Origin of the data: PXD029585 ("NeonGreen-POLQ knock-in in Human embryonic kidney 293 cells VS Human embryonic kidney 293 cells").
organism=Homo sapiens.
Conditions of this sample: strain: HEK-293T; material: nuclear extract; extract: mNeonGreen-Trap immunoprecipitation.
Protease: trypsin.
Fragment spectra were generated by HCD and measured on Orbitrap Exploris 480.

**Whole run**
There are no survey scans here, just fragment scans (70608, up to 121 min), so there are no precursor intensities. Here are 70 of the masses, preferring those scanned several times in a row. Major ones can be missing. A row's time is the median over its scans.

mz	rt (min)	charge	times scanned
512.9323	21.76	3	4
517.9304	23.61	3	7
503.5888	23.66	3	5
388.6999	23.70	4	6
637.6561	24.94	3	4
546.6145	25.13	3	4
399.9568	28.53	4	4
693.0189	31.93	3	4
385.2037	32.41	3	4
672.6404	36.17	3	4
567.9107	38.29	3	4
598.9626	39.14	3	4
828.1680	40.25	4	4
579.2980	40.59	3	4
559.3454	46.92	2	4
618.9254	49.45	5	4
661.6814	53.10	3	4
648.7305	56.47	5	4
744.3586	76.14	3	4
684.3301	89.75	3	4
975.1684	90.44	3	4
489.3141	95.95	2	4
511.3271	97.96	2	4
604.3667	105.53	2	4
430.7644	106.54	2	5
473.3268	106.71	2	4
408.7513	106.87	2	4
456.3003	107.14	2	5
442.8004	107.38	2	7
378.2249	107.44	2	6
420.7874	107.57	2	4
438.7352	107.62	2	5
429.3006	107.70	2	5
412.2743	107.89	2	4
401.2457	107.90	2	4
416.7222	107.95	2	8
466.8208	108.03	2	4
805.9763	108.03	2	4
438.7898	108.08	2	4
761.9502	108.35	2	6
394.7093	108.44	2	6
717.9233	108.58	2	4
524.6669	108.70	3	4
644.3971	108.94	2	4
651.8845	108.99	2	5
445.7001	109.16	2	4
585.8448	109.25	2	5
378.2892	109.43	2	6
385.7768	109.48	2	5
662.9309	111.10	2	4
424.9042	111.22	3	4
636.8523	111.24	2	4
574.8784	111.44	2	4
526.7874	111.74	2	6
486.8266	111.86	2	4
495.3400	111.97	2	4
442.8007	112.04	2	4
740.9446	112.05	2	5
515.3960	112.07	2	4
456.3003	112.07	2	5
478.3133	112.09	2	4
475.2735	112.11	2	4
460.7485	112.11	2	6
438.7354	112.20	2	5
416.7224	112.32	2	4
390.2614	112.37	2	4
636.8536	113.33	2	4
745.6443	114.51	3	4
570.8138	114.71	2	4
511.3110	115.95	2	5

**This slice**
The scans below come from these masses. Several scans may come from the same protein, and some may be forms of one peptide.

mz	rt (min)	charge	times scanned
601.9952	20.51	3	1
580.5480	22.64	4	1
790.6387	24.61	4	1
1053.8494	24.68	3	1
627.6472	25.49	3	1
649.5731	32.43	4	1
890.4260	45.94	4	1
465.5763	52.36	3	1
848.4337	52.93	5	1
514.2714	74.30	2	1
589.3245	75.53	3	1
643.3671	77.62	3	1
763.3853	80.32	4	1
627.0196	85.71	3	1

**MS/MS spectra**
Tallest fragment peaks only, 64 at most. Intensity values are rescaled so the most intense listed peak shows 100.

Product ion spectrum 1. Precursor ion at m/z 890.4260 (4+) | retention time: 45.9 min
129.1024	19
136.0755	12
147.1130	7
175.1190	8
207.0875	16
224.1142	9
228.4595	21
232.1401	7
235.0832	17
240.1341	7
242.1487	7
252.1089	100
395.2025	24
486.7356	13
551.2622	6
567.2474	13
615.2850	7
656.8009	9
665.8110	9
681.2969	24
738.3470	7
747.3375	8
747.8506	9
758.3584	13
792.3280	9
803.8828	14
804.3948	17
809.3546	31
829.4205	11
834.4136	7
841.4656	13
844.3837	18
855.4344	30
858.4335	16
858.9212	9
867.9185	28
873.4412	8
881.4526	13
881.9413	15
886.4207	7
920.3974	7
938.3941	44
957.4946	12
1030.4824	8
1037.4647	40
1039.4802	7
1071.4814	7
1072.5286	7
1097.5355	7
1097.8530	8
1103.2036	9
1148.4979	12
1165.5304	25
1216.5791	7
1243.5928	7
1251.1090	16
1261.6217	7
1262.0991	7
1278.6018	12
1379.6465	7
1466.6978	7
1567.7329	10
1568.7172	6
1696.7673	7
Likeliest peptide: HNPTVTGHQEQTYLQKETSTLQVEQNGDYGR
Chance of being right: 99%
Other contenders: none in contention
From: La-related protein 4 (LARP4, Q71RC2)
Peak identities: 136.0755 Y immonium | 175.1190 y1 | 224.1142 a2 | 232.1401 y2 | 235.0832 b2-NH3 | 242.1487 internal-LQ | 252.1089 b2 | 395.2025 y3 | 486.7356 b9++ | 551.2622 b10++ | 567.2474 y5 | 615.2850 b11++ | 656.8009 b12-H2O++ | 665.8110 b12++ | 681.2969 y6 | 738.3470 b13-H2O++ | 747.3375 b13++ | 792.3280 y7-NH3 | 803.8828 b14++ | 809.3546 y7 | 858.9212 b15-H2O++ | 867.9185 b15++ | 920.3974 y8-H2O | 938.3941 y8 | 1037.4647 y9 | 1103.2036 y29+++ | 1148.4979 y10-NH3 | 1165.5304 y10 | 1261.6217 b22++ | 1278.6018 y11 | 1379.6465 y12 | 1466.6978 y13 | 1567.7329 y14 | 1696.7673 y15

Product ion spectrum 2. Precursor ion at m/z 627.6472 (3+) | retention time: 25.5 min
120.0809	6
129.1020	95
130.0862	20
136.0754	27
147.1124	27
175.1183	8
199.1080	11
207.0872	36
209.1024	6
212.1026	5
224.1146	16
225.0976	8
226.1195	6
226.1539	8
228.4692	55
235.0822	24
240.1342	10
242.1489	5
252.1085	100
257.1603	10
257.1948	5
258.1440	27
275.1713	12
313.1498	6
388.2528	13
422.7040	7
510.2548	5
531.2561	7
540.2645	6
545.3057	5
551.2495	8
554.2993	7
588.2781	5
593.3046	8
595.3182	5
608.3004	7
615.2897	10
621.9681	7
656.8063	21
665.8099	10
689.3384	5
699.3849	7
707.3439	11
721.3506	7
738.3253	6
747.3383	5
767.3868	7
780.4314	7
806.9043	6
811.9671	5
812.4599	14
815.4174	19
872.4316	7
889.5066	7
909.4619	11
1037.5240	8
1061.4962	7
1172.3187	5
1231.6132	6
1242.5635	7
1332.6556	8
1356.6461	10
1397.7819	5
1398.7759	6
Compared with scan 1, this peptide measures about 1677.76 Da lighter. Shared peaks include scan 1's b2, b10++, b11++, b12++ and b13++.
Likeliest peptide: HNPTVTGHQEQTYLQK
Chance of being right: 99%
Other contenders: none in contention
From: La-related protein 4 (LARP4, Q71RC2)
Peak identities: 129.1020 y1-H2O | 130.0862 y1-NH3 | 136.0754 Y immonium | 147.1124 y1 | 199.1080 internal-PT | 212.1026 internal-NP | 224.1146 a2 | 235.0822 b2-NH3 | 242.1489 internal-LQ | 252.1085 b2 | 257.1603 y2-H2O | 258.1440 y2-NH3 | 275.1713 y2 | 313.1498 internal-NPT | 388.2528 y3 | 422.7040 b8++ | 510.2548 y8-H2O++ | 551.2495 b10++ | 593.3046 internal-PTVTGH | 615.2897 b11++ | 621.9681 prec-NH3+++ | 656.8063 b12-H2O++ | 665.8099 b12++ | 689.3384 b7-H2O | 707.3439 b7 | 738.3253 b13-H2O++ | 747.3383 b13++ | 780.4314 y6 | 806.9043 y14-NH3++ | 815.4174 y14++ | 872.4316 y15++ | 909.4619 y7 | 1037.5240 y8 | 1231.6132 y10 | 1332.6556 y11

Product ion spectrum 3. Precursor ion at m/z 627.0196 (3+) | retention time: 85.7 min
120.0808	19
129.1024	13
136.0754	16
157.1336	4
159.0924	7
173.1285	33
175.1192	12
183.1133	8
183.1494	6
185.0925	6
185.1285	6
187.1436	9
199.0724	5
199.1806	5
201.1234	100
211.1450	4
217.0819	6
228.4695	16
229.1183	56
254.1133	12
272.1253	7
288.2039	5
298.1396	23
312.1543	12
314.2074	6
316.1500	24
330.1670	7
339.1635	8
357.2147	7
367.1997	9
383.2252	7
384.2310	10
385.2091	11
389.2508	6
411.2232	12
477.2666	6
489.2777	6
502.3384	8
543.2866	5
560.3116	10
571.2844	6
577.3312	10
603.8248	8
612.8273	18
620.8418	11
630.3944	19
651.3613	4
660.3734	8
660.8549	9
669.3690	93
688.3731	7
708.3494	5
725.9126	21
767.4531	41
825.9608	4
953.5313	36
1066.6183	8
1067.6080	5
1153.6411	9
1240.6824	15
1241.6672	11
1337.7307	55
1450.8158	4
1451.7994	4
Likeliest peptide: VESILPSSLWHQLTRI
Chance of being right: 99%
Other contenders: none in contention
From: Isoform 4 of Suppressor of tumorigenicity 7 protein (ST7, Q9NRC1-4) (or a close relative)
Peak identities: 159.0924 W immonium | 183.1494 internal-LP-CO | 185.0925 internal-PS | 199.0724 internal-ES-H2O | 201.1234 a2 | 211.1450 internal-LP | 217.0819 internal-ES | 229.1183 b2 | 254.1133 internal-PSS-H2O | 272.1253 internal-PSS | 288.2039 y2 | 298.1396 b3-H2O | 312.1543 internal-ESI-H2O | 314.2074 internal-SIL | 316.1500 b3 | 330.1670 internal-ESI | 384.2310 y6++ | 385.2091 internal-LPSS | 389.2508 y3 | 411.2232 b4-H2O | 477.2666 y7++ | 502.3384 y4 | 571.2844 internal-PSSLW | 577.3312 y9++ | 620.8418 y10++ | 630.3944 y5 | 660.8549 y11-NH3++ | 669.3690 y11++ | 708.3494 internal-PSSLWH | 725.9126 y12++ | 767.4531 y6 | 825.9608 y14++ | 953.5313 y7 | 1066.6183 y8 | 1153.6411 y9 | 1240.6824 y10 | 1337.7307 y11 | 1450.8158 y12

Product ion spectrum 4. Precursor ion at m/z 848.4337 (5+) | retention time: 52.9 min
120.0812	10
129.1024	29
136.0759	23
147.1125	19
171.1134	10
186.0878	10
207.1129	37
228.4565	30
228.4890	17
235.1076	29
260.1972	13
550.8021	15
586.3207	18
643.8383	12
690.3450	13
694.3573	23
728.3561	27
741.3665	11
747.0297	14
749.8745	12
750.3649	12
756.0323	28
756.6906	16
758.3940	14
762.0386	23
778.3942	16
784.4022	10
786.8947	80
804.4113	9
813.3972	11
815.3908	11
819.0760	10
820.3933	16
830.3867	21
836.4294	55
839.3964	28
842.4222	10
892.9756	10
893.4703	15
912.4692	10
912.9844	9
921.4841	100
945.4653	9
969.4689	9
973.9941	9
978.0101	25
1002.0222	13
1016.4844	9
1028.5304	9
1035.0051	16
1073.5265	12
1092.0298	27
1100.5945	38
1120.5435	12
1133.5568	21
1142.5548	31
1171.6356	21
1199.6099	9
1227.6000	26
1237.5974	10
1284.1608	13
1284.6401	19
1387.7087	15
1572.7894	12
Likeliest peptide: AYLSAHLKETEQDRPSQNNTIGLVGQTDAPEVTREELK
Chance of being right: 90%
Other contenders: none in contention
From: Integrator complex subunit 2 (INTS2, Q9H0H0)
Peak identities: 129.1024 y1-H2O | 136.0759 Y immonium | 147.1125 y1 | 171.1134 internal-IG | 186.0878 internal-GQ | 207.1129 a2 | 235.1076 b2 | 260.1972 y2 | 550.8021 y9++ | 586.3207 y10++ | 643.8383 y11++ | 690.3450 b18+++ | 694.3573 y12++ | 728.3561 b19+++ | 749.8745 y13-NH3++ | 758.3940 y13++ | 762.0386 b20+++ | 778.3942 y14-NH3++ | 786.8947 y14++ | 813.3972 b14-NH3++ | 836.4294 y15++ | 892.9756 y16++ | 893.4703 y16++ M+1 | 921.4841 y17++ | 969.4689 b17-NH3++ | 1035.0051 b18++ | 1092.0298 b19++ | 1100.5945 y9 | 1133.5568 b20-H2O++ | 1142.5548 b20++ | 1171.6356 y10 | 1227.6000 b22++ | 1284.1608 b23++ | 1387.7087 y12 | 1572.7894 y14

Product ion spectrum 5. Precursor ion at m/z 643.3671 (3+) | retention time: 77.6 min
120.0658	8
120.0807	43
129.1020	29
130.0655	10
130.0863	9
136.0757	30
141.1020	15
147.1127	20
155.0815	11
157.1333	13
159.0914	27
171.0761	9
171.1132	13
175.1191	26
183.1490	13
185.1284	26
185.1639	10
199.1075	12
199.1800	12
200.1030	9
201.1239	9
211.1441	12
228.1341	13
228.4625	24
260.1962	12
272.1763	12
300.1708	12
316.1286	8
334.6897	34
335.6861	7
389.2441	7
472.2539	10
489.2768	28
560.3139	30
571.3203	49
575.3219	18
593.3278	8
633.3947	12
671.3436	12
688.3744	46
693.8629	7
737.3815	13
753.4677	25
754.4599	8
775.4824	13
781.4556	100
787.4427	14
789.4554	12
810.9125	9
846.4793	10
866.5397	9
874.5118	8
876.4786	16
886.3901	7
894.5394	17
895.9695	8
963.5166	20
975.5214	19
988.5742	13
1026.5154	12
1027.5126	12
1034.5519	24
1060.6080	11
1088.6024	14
Likeliest peptide: SRVEVPLIASSTIWEIK
Chance of being right: 99%
Other contenders: none in contention
From: Isoform 4 of Suppressor of tumorigenicity 7 protein (ST7, Q9NRC1-4) (or a close relative)
Peak identities: 129.1020 y1-H2O | 130.0863 y1-NH3 | 147.1127 y1 | 159.0914 W immonium | 260.1962 y2 | 334.6897 b6++ | 389.2441 y3 | 472.2539 b4 | 571.3203 b5 | 575.3219 y4 | 781.4556 b7 | 789.4554 y6 | 876.4786 y7 | 894.5394 b8 | 963.5166 y8 | 1034.5519 y9
Likely also present: TPLEELCLQIK/2 at m/z 643.85, with 199.1075 b2 | 846.4793 y7 | 975.5214 y8 | 1027.5126 b9 | 1088.6024 y9

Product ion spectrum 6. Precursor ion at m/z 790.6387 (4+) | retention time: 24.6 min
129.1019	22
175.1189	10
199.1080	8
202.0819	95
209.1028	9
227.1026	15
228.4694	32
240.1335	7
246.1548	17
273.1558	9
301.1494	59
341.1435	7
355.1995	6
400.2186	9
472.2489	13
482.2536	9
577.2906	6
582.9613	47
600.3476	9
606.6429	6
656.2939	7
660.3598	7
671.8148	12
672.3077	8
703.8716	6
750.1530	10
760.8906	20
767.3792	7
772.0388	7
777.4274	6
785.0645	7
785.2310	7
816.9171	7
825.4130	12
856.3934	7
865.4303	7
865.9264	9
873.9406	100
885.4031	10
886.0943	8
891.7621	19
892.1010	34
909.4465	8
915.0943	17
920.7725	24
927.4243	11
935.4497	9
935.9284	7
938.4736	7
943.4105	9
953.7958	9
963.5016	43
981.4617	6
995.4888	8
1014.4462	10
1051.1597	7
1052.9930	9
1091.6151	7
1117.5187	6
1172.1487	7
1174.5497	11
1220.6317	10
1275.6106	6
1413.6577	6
Likeliest peptide: SNVVSPTKNEDNGAPENSVEKPHEKPEAR
Chance of being right: 99%
Other contenders: none in contention
From: La-related protein 4 (LARP4, Q71RC2)
Peak identities: 175.1189 y1 | 199.1080 internal-PT | 202.0819 b2 | 227.1026 internal-PE | 246.1548 y2 | 273.1558 a3 | 301.1494 b3 | 341.1435 internal-PEN | 355.1995 internal-EKP | 400.2186 b4 | 472.2489 y4 | 482.2536 y8++ | 582.9613 y15+++ | 600.3476 y5 | 606.6429 y16+++ | 660.3598 y11++ | 671.8148 b13++ | 703.8716 y12++ | 760.8906 y13++ | 825.4130 y14++ | 865.4303 y15-NH3++ | 865.9264 y15-NH3++ M+1 | 873.9406 y15++ | 891.7621 y24+++ | 892.1010 y24+++ M+1 | 909.4465 y16++ | 920.7725 y25+++ | 953.7958 y26+++ | 963.5016 y8 | 1220.6317 y10 | 1413.6577 b14

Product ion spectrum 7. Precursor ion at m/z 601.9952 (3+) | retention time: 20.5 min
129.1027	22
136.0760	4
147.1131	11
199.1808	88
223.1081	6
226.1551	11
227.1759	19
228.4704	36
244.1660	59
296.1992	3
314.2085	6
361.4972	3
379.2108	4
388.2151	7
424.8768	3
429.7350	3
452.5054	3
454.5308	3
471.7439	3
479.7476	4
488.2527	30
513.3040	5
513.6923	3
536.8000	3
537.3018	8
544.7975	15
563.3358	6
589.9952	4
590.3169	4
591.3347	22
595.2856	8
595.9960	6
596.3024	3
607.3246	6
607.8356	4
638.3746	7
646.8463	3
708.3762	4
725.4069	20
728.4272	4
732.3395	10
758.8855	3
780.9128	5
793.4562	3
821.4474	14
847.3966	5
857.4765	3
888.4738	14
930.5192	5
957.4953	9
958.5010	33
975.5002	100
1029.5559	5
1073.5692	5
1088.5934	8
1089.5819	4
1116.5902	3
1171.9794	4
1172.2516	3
Likeliest peptide: ISRPHPSTAESKAPTPK
Chance of being right: 99%
Other contenders: none in contention
From: La-related protein 4 (LARP4, Q71RC2)
Peak identities: 129.1027 y1-H2O | 147.1131 y1 | 226.1551 y2-H2O | 244.1660 y2 | 379.2108 b7-H2O++ | 388.2151 b7++ | 429.7350 b8-H2O++ | 513.3040 y5 | 591.3347 b5 | 595.9960 prec-H2O+++ | 607.3246 y12++ | 728.4272 y7 | 780.9128 b15++ | 857.4765 y8 | 1029.5559 y10 | 1116.5902 y11

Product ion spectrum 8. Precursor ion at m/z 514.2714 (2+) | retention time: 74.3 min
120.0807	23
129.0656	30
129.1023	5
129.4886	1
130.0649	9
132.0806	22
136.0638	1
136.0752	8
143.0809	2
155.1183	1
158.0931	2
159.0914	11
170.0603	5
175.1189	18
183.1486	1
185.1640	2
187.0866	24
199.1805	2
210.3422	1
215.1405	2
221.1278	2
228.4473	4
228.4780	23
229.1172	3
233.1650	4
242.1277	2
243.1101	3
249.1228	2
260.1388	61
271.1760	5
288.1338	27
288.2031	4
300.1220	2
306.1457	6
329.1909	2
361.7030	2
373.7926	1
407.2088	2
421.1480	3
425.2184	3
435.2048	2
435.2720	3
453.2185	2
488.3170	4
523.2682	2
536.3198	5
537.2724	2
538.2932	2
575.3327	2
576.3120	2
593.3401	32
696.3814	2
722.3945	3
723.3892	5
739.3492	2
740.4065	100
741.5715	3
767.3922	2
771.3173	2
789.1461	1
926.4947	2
Likeliest peptide: TWFGTFIR
Chance of being right: 99%
Other contenders: none in contention
From: Integrator complex subunit 2 (INTS2, Q9H0H0)
Peak identities: 120.0807 F immonium | 158.0931 y1-NH3 | 159.0914 W immonium | 175.1189 y1 | 221.1278 internal-TF-CO | 249.1228 internal-TF | 260.1388 a2 | 271.1760 y2-NH3 | 288.1338 b2 | 288.2031 y2 | 306.1457 internal-FGT | 361.7030 y6-H2O++ | 407.2088 a3 | 435.2048 b3 | 435.2720 y3 | 536.3198 y4 | 575.3327 y5-H2O | 576.3120 y5-NH3 | 593.3401 y5 | 722.3945 y6-H2O | 723.3892 y6-NH3 | 740.4065 y6 | 926.4947 y7

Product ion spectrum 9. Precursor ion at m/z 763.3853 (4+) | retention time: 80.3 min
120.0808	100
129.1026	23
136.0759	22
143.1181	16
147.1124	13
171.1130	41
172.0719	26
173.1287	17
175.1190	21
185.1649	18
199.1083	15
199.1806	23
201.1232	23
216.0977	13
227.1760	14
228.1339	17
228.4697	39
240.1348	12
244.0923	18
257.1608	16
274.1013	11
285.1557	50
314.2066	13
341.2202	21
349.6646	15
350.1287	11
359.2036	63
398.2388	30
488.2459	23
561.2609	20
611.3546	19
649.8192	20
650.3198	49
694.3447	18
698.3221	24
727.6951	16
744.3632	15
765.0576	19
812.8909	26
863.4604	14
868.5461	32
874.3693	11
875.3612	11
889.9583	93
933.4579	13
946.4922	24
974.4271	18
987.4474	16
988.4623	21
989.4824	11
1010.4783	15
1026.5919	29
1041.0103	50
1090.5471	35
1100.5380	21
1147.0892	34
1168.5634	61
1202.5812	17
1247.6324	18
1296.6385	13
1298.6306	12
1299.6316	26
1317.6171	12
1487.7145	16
Likeliest peptide: LGGGSGESILVSQLQHGLTLEFEHSDSPR
Chance of being right: 99%
Other contenders: none in contention
From: Integrator complex subunit 2 (INTS2, Q9H0H0)
Peak identities: 120.0808 F immonium | 143.1181 a2 | 171.1130 b2 | 172.0719 internal-GGG | 173.1287 internal-SI-CO | 175.1190 y1 | 199.1806 internal-IL-CO | 201.1232 internal-SI | 216.0977 internal-SQ | 227.1760 internal-IL | 228.1339 b3 | 257.1608 a4 | 274.1013 internal-SGE | 285.1557 b4 | 314.2066 internal-SIL | 349.6646 y6++ | 359.2036 y3 | 561.2609 y5 | 694.3447 y18+++ | 698.3221 y6 | 744.3632 y13++ | 765.0576 y20+++ | 812.8909 y14++ | 933.4579 y16++ | 974.4271 y8 | 1041.0103 y18++ | 1090.5471 y19++ | 1147.0892 y20++ | 1317.6171 y11 | 1487.7145 y13

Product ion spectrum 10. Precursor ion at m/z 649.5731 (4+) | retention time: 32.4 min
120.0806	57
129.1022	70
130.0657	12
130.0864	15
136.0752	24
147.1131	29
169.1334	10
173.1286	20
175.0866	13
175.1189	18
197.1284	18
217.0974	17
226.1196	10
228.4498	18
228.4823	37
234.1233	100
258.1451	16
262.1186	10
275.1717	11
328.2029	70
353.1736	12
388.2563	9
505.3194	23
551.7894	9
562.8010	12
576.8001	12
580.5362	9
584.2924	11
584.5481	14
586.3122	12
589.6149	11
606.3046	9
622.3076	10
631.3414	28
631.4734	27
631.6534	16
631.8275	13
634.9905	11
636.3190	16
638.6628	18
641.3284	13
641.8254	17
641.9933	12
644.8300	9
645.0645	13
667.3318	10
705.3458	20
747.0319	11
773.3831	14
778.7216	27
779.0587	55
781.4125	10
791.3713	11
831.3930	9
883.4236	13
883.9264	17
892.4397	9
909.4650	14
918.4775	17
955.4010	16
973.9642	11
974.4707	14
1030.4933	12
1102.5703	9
Compared with scan 2, this peptide measures about 714.34 Da heavier. Shared peaks include scan 2's y1, y2, y3 and y7.
Likeliest peptide: NFPAERHNPTVTGHQEQTYLQK
Chance of being right: 60%
Other contenders: none in contention
From: La-related protein 4 (LARP4, Q71RC2), if the peptide is right
Peak identities: 120.0806 F immonium | 129.1022 y1-H2O | 130.0864 y1-NH3 | 136.0752 Y immonium | 147.1131 y1 | 234.1233 a2 | 258.1451 y2-NH3 | 262.1186 b2 | 275.1717 y2 | 388.2563 y3 | 584.2924 y20++++ | 584.5481 y20++++ M+1 | 645.0645 prec-H2O++++ | 705.3458 internal-PAERHN | 778.7216 y20+++ | 779.0587 y20+++ M+1 | 892.4397 y7-NH3 | 909.4650 y7

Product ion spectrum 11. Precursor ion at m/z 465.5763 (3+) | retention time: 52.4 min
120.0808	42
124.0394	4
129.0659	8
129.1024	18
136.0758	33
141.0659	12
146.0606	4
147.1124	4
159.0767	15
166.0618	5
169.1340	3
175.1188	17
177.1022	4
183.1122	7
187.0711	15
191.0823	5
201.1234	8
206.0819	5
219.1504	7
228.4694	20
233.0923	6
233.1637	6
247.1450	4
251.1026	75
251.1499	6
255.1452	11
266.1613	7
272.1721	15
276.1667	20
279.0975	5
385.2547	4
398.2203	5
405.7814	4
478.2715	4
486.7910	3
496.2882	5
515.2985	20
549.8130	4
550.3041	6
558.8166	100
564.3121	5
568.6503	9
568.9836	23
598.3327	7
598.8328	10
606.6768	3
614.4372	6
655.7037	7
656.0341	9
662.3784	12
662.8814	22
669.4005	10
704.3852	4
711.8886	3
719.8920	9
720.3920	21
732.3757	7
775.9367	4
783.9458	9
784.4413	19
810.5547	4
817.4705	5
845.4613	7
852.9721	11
Likeliest peptide: DYSGFRGNIIPR
Chance of being right: 99%
Other contenders: none in contention
From: La-related protein 4 (LARP4, Q71RC2)
Peak identities: 120.0808 F immonium | 136.0758 Y immonium | 175.1188 y1 | 251.1026 a2 | 255.1452 y2-NH3 | 272.1721 y2 | 279.0975 b2 | 385.2547 y3 | 478.2715 y8-NH3++ | 486.7910 y8++ | 515.2985 y9++ | 549.8130 y10-H2O++ | 550.3041 y10-NH3++ | 558.8166 y10++ | 669.4005 y6

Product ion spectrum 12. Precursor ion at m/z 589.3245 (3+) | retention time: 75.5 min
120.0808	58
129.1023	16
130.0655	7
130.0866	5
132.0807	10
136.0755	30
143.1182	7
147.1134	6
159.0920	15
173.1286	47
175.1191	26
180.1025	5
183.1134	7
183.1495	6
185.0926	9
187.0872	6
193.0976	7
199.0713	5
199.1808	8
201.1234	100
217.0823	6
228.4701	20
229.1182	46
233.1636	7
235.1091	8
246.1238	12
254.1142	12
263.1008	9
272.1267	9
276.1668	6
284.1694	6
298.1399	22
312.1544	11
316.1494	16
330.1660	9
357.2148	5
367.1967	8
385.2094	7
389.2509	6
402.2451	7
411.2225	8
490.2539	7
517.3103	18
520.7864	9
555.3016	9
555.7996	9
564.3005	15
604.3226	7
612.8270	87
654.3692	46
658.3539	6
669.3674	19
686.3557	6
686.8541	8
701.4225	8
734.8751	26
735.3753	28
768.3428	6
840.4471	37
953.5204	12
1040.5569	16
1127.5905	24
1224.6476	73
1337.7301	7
Relative to scan 3, this peptide measures about 113.09 Da lighter. Shared peaks include scan 3's b2 and b3. Shifted by that mass: that scan's y2 to 175.1191 (y1 here), y3 to 276.1668 (y2 here), y4 to 389.2509 (y3 here), y5 to 517.3103 (y4 here), y6 to 654.3692 (y5 here).
Likeliest peptide: VESILPSSLWHQLTR
Chance of being right: 99%
Other contenders: none in contention
From: Isoform 4 of Suppressor of tumorigenicity 7 protein (ST7, Q9NRC1-4) (or a close relative)
Peak identities: 159.0920 W immonium | 175.1191 y1 | 185.0926 internal-PS | 199.0713 internal-ES-H2O | 201.1234 a2 | 217.0823 internal-ES | 229.1182 b2 | 276.1668 y2 | 298.1399 b3-H2O | 312.1544 internal-ESI-H2O | 316.1494 b3 | 330.1660 internal-ESI | 385.2094 internal-LPSS | 389.2509 y3 | 411.2225 b4-H2O | 517.3103 y4 | 520.7864 y8++ | 555.3016 y9-H2O++ | 555.7996 y9-H2O++ M+1 | 564.3005 y9++ | 612.8270 y10++ | 654.3692 y5 | 669.3674 y11++ | 840.4471 y6 | 1040.5569 y8 | 1127.5905 y9 | 1224.6476 y10 | 1337.7301 y11

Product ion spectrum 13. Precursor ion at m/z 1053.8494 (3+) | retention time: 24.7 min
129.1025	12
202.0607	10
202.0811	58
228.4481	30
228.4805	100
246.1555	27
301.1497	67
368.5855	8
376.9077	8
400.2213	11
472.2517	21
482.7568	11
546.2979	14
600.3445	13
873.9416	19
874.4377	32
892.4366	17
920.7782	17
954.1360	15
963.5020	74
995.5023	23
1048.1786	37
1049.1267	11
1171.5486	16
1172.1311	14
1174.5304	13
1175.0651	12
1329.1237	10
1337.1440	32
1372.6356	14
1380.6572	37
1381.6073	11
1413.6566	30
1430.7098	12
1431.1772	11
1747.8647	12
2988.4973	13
The same neutral mass as scan 6, at another charge and at about the same time. The peaks in common include that scan's b3, b4, b14, y2, y4, y5, y8 and y15++.
Likeliest peptide: SNVVSPTKNEDNGAPENSVEKPHEKPEAR
Chance of being right: 90%
Other contenders: none in contention
From: La-related protein 4 (LARP4, Q71RC2)
Peak identities: 202.0811 b2 | 246.1555 y2 | 301.1497 b3 | 400.2213 b4 | 472.2517 y4 | 546.2979 y9++ | 600.3445 y5 | 873.9416 y15++ | 874.4377 y15++ M+1 | 963.5020 y8 | 1048.1786 prec-NH3+++ | 1171.5486 b11 | 1337.1440 y24++ | 1380.6572 y25++ | 1413.6566 b14

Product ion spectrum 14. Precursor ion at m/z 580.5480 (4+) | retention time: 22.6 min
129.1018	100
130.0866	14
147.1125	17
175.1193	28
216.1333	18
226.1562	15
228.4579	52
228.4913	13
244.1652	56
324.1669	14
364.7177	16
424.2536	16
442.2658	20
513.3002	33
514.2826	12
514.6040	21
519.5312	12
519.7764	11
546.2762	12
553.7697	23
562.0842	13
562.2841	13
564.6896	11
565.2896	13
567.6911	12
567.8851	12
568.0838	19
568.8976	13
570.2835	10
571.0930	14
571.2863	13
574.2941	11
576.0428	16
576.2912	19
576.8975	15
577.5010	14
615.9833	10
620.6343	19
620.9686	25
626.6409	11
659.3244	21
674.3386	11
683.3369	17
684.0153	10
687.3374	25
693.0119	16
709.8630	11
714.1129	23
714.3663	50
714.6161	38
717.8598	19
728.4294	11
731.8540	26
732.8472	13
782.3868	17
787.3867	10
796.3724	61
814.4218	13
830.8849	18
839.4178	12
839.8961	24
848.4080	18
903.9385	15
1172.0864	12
Compared with scan 7, this peptide measures about 515.20 Da heavier. Shared peaks include that scan's y1, y2, y5 and y7.
Likeliest peptide: EDDRISRPHPSTAESKAPTPK
Chance of being right: 90%
Other contenders: none in contention
From: La-related protein 4 (LARP4, Q71RC2)
Peak identities: 129.1018 y1-H2O | 130.0866 y1-NH3 | 147.1125 y1 | 226.1562 y2-H2O | 244.1652 y2 | 364.7177 y7++ | 424.2536 y4-H2O | 442.2658 y4 | 513.3002 y5 | 519.5312 y19++++ | 553.7697 b9++ | 576.0428 prec-H2O++++ | 576.2912 prec-NH3++++ | 626.6409 b17+++ | 728.4294 y7 | 731.8540 b13++ | 796.3724 b14++ | 830.8849 b15-H2O++ | 839.8961 b15++ | 903.9385 b16++

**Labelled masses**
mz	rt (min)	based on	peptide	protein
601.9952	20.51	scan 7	ISRPHPSTAESKAPTPK	LARP4
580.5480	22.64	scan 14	EDDRISRPHPSTAESKAPTPK	LARP4
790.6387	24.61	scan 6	SNVVSPTKNEDNGAPENSVEKPHEKPEAR	LARP4
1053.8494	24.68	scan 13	SNVVSPTKNEDNGAPENSVEKPHEKPEAR	LARP4
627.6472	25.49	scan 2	HNPTVTGHQEQTYLQK	LARP4
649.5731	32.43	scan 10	NFPAERHNPTVTGHQEQTYLQK (uncertain)	LARP4, if the peptide is right
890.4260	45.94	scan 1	HNPTVTGHQEQTYLQKETSTLQVEQNGDYGR	LARP4
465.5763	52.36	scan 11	DYSGFRGNIIPR	LARP4
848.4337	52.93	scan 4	AYLSAHLKETEQDRPSQNNTIGLVGQTDAPEVTREELK	INTS2
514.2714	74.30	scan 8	TWFGTFIR	INTS2
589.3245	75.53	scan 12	VESILPSSLWHQLTR	ST7 (or a close relative)
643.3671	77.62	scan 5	SRVEVPLIASSTIWEIK	ST7 (or a close relative)
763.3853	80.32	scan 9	LGGGSGESILVSQLQHGLTLEFEHSDSPR	INTS2
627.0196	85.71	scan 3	VESILPSSLWHQLTRI	ST7 (or a close relative)

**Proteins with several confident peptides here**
- Scans 1, 2, 6, 7, 11, 13 and 14: 6 peptides of La-related protein 4 (LARP4, Q71RC2). These scans cover residues 413-443, 456-476, 643-671 and 675-686 of its 724 residues. Scan 10 may belong here too.
- Scans 3, 5 and 12: 3 peptides of Isoform 4 of Suppressor of tumorigenicity 7 protein (ST7, Q9NRC1-4). These scans cover residues 174-190 and 519-534 of its 534 residues. Each could also come from a close relative.
- Scans 4, 8 and 9: 3 peptides of Integrator complex subunit 2 (INTS2, Q9H0H0). These scans cover residues 109-137, 315-322 and 890-927 of its 1204 residues.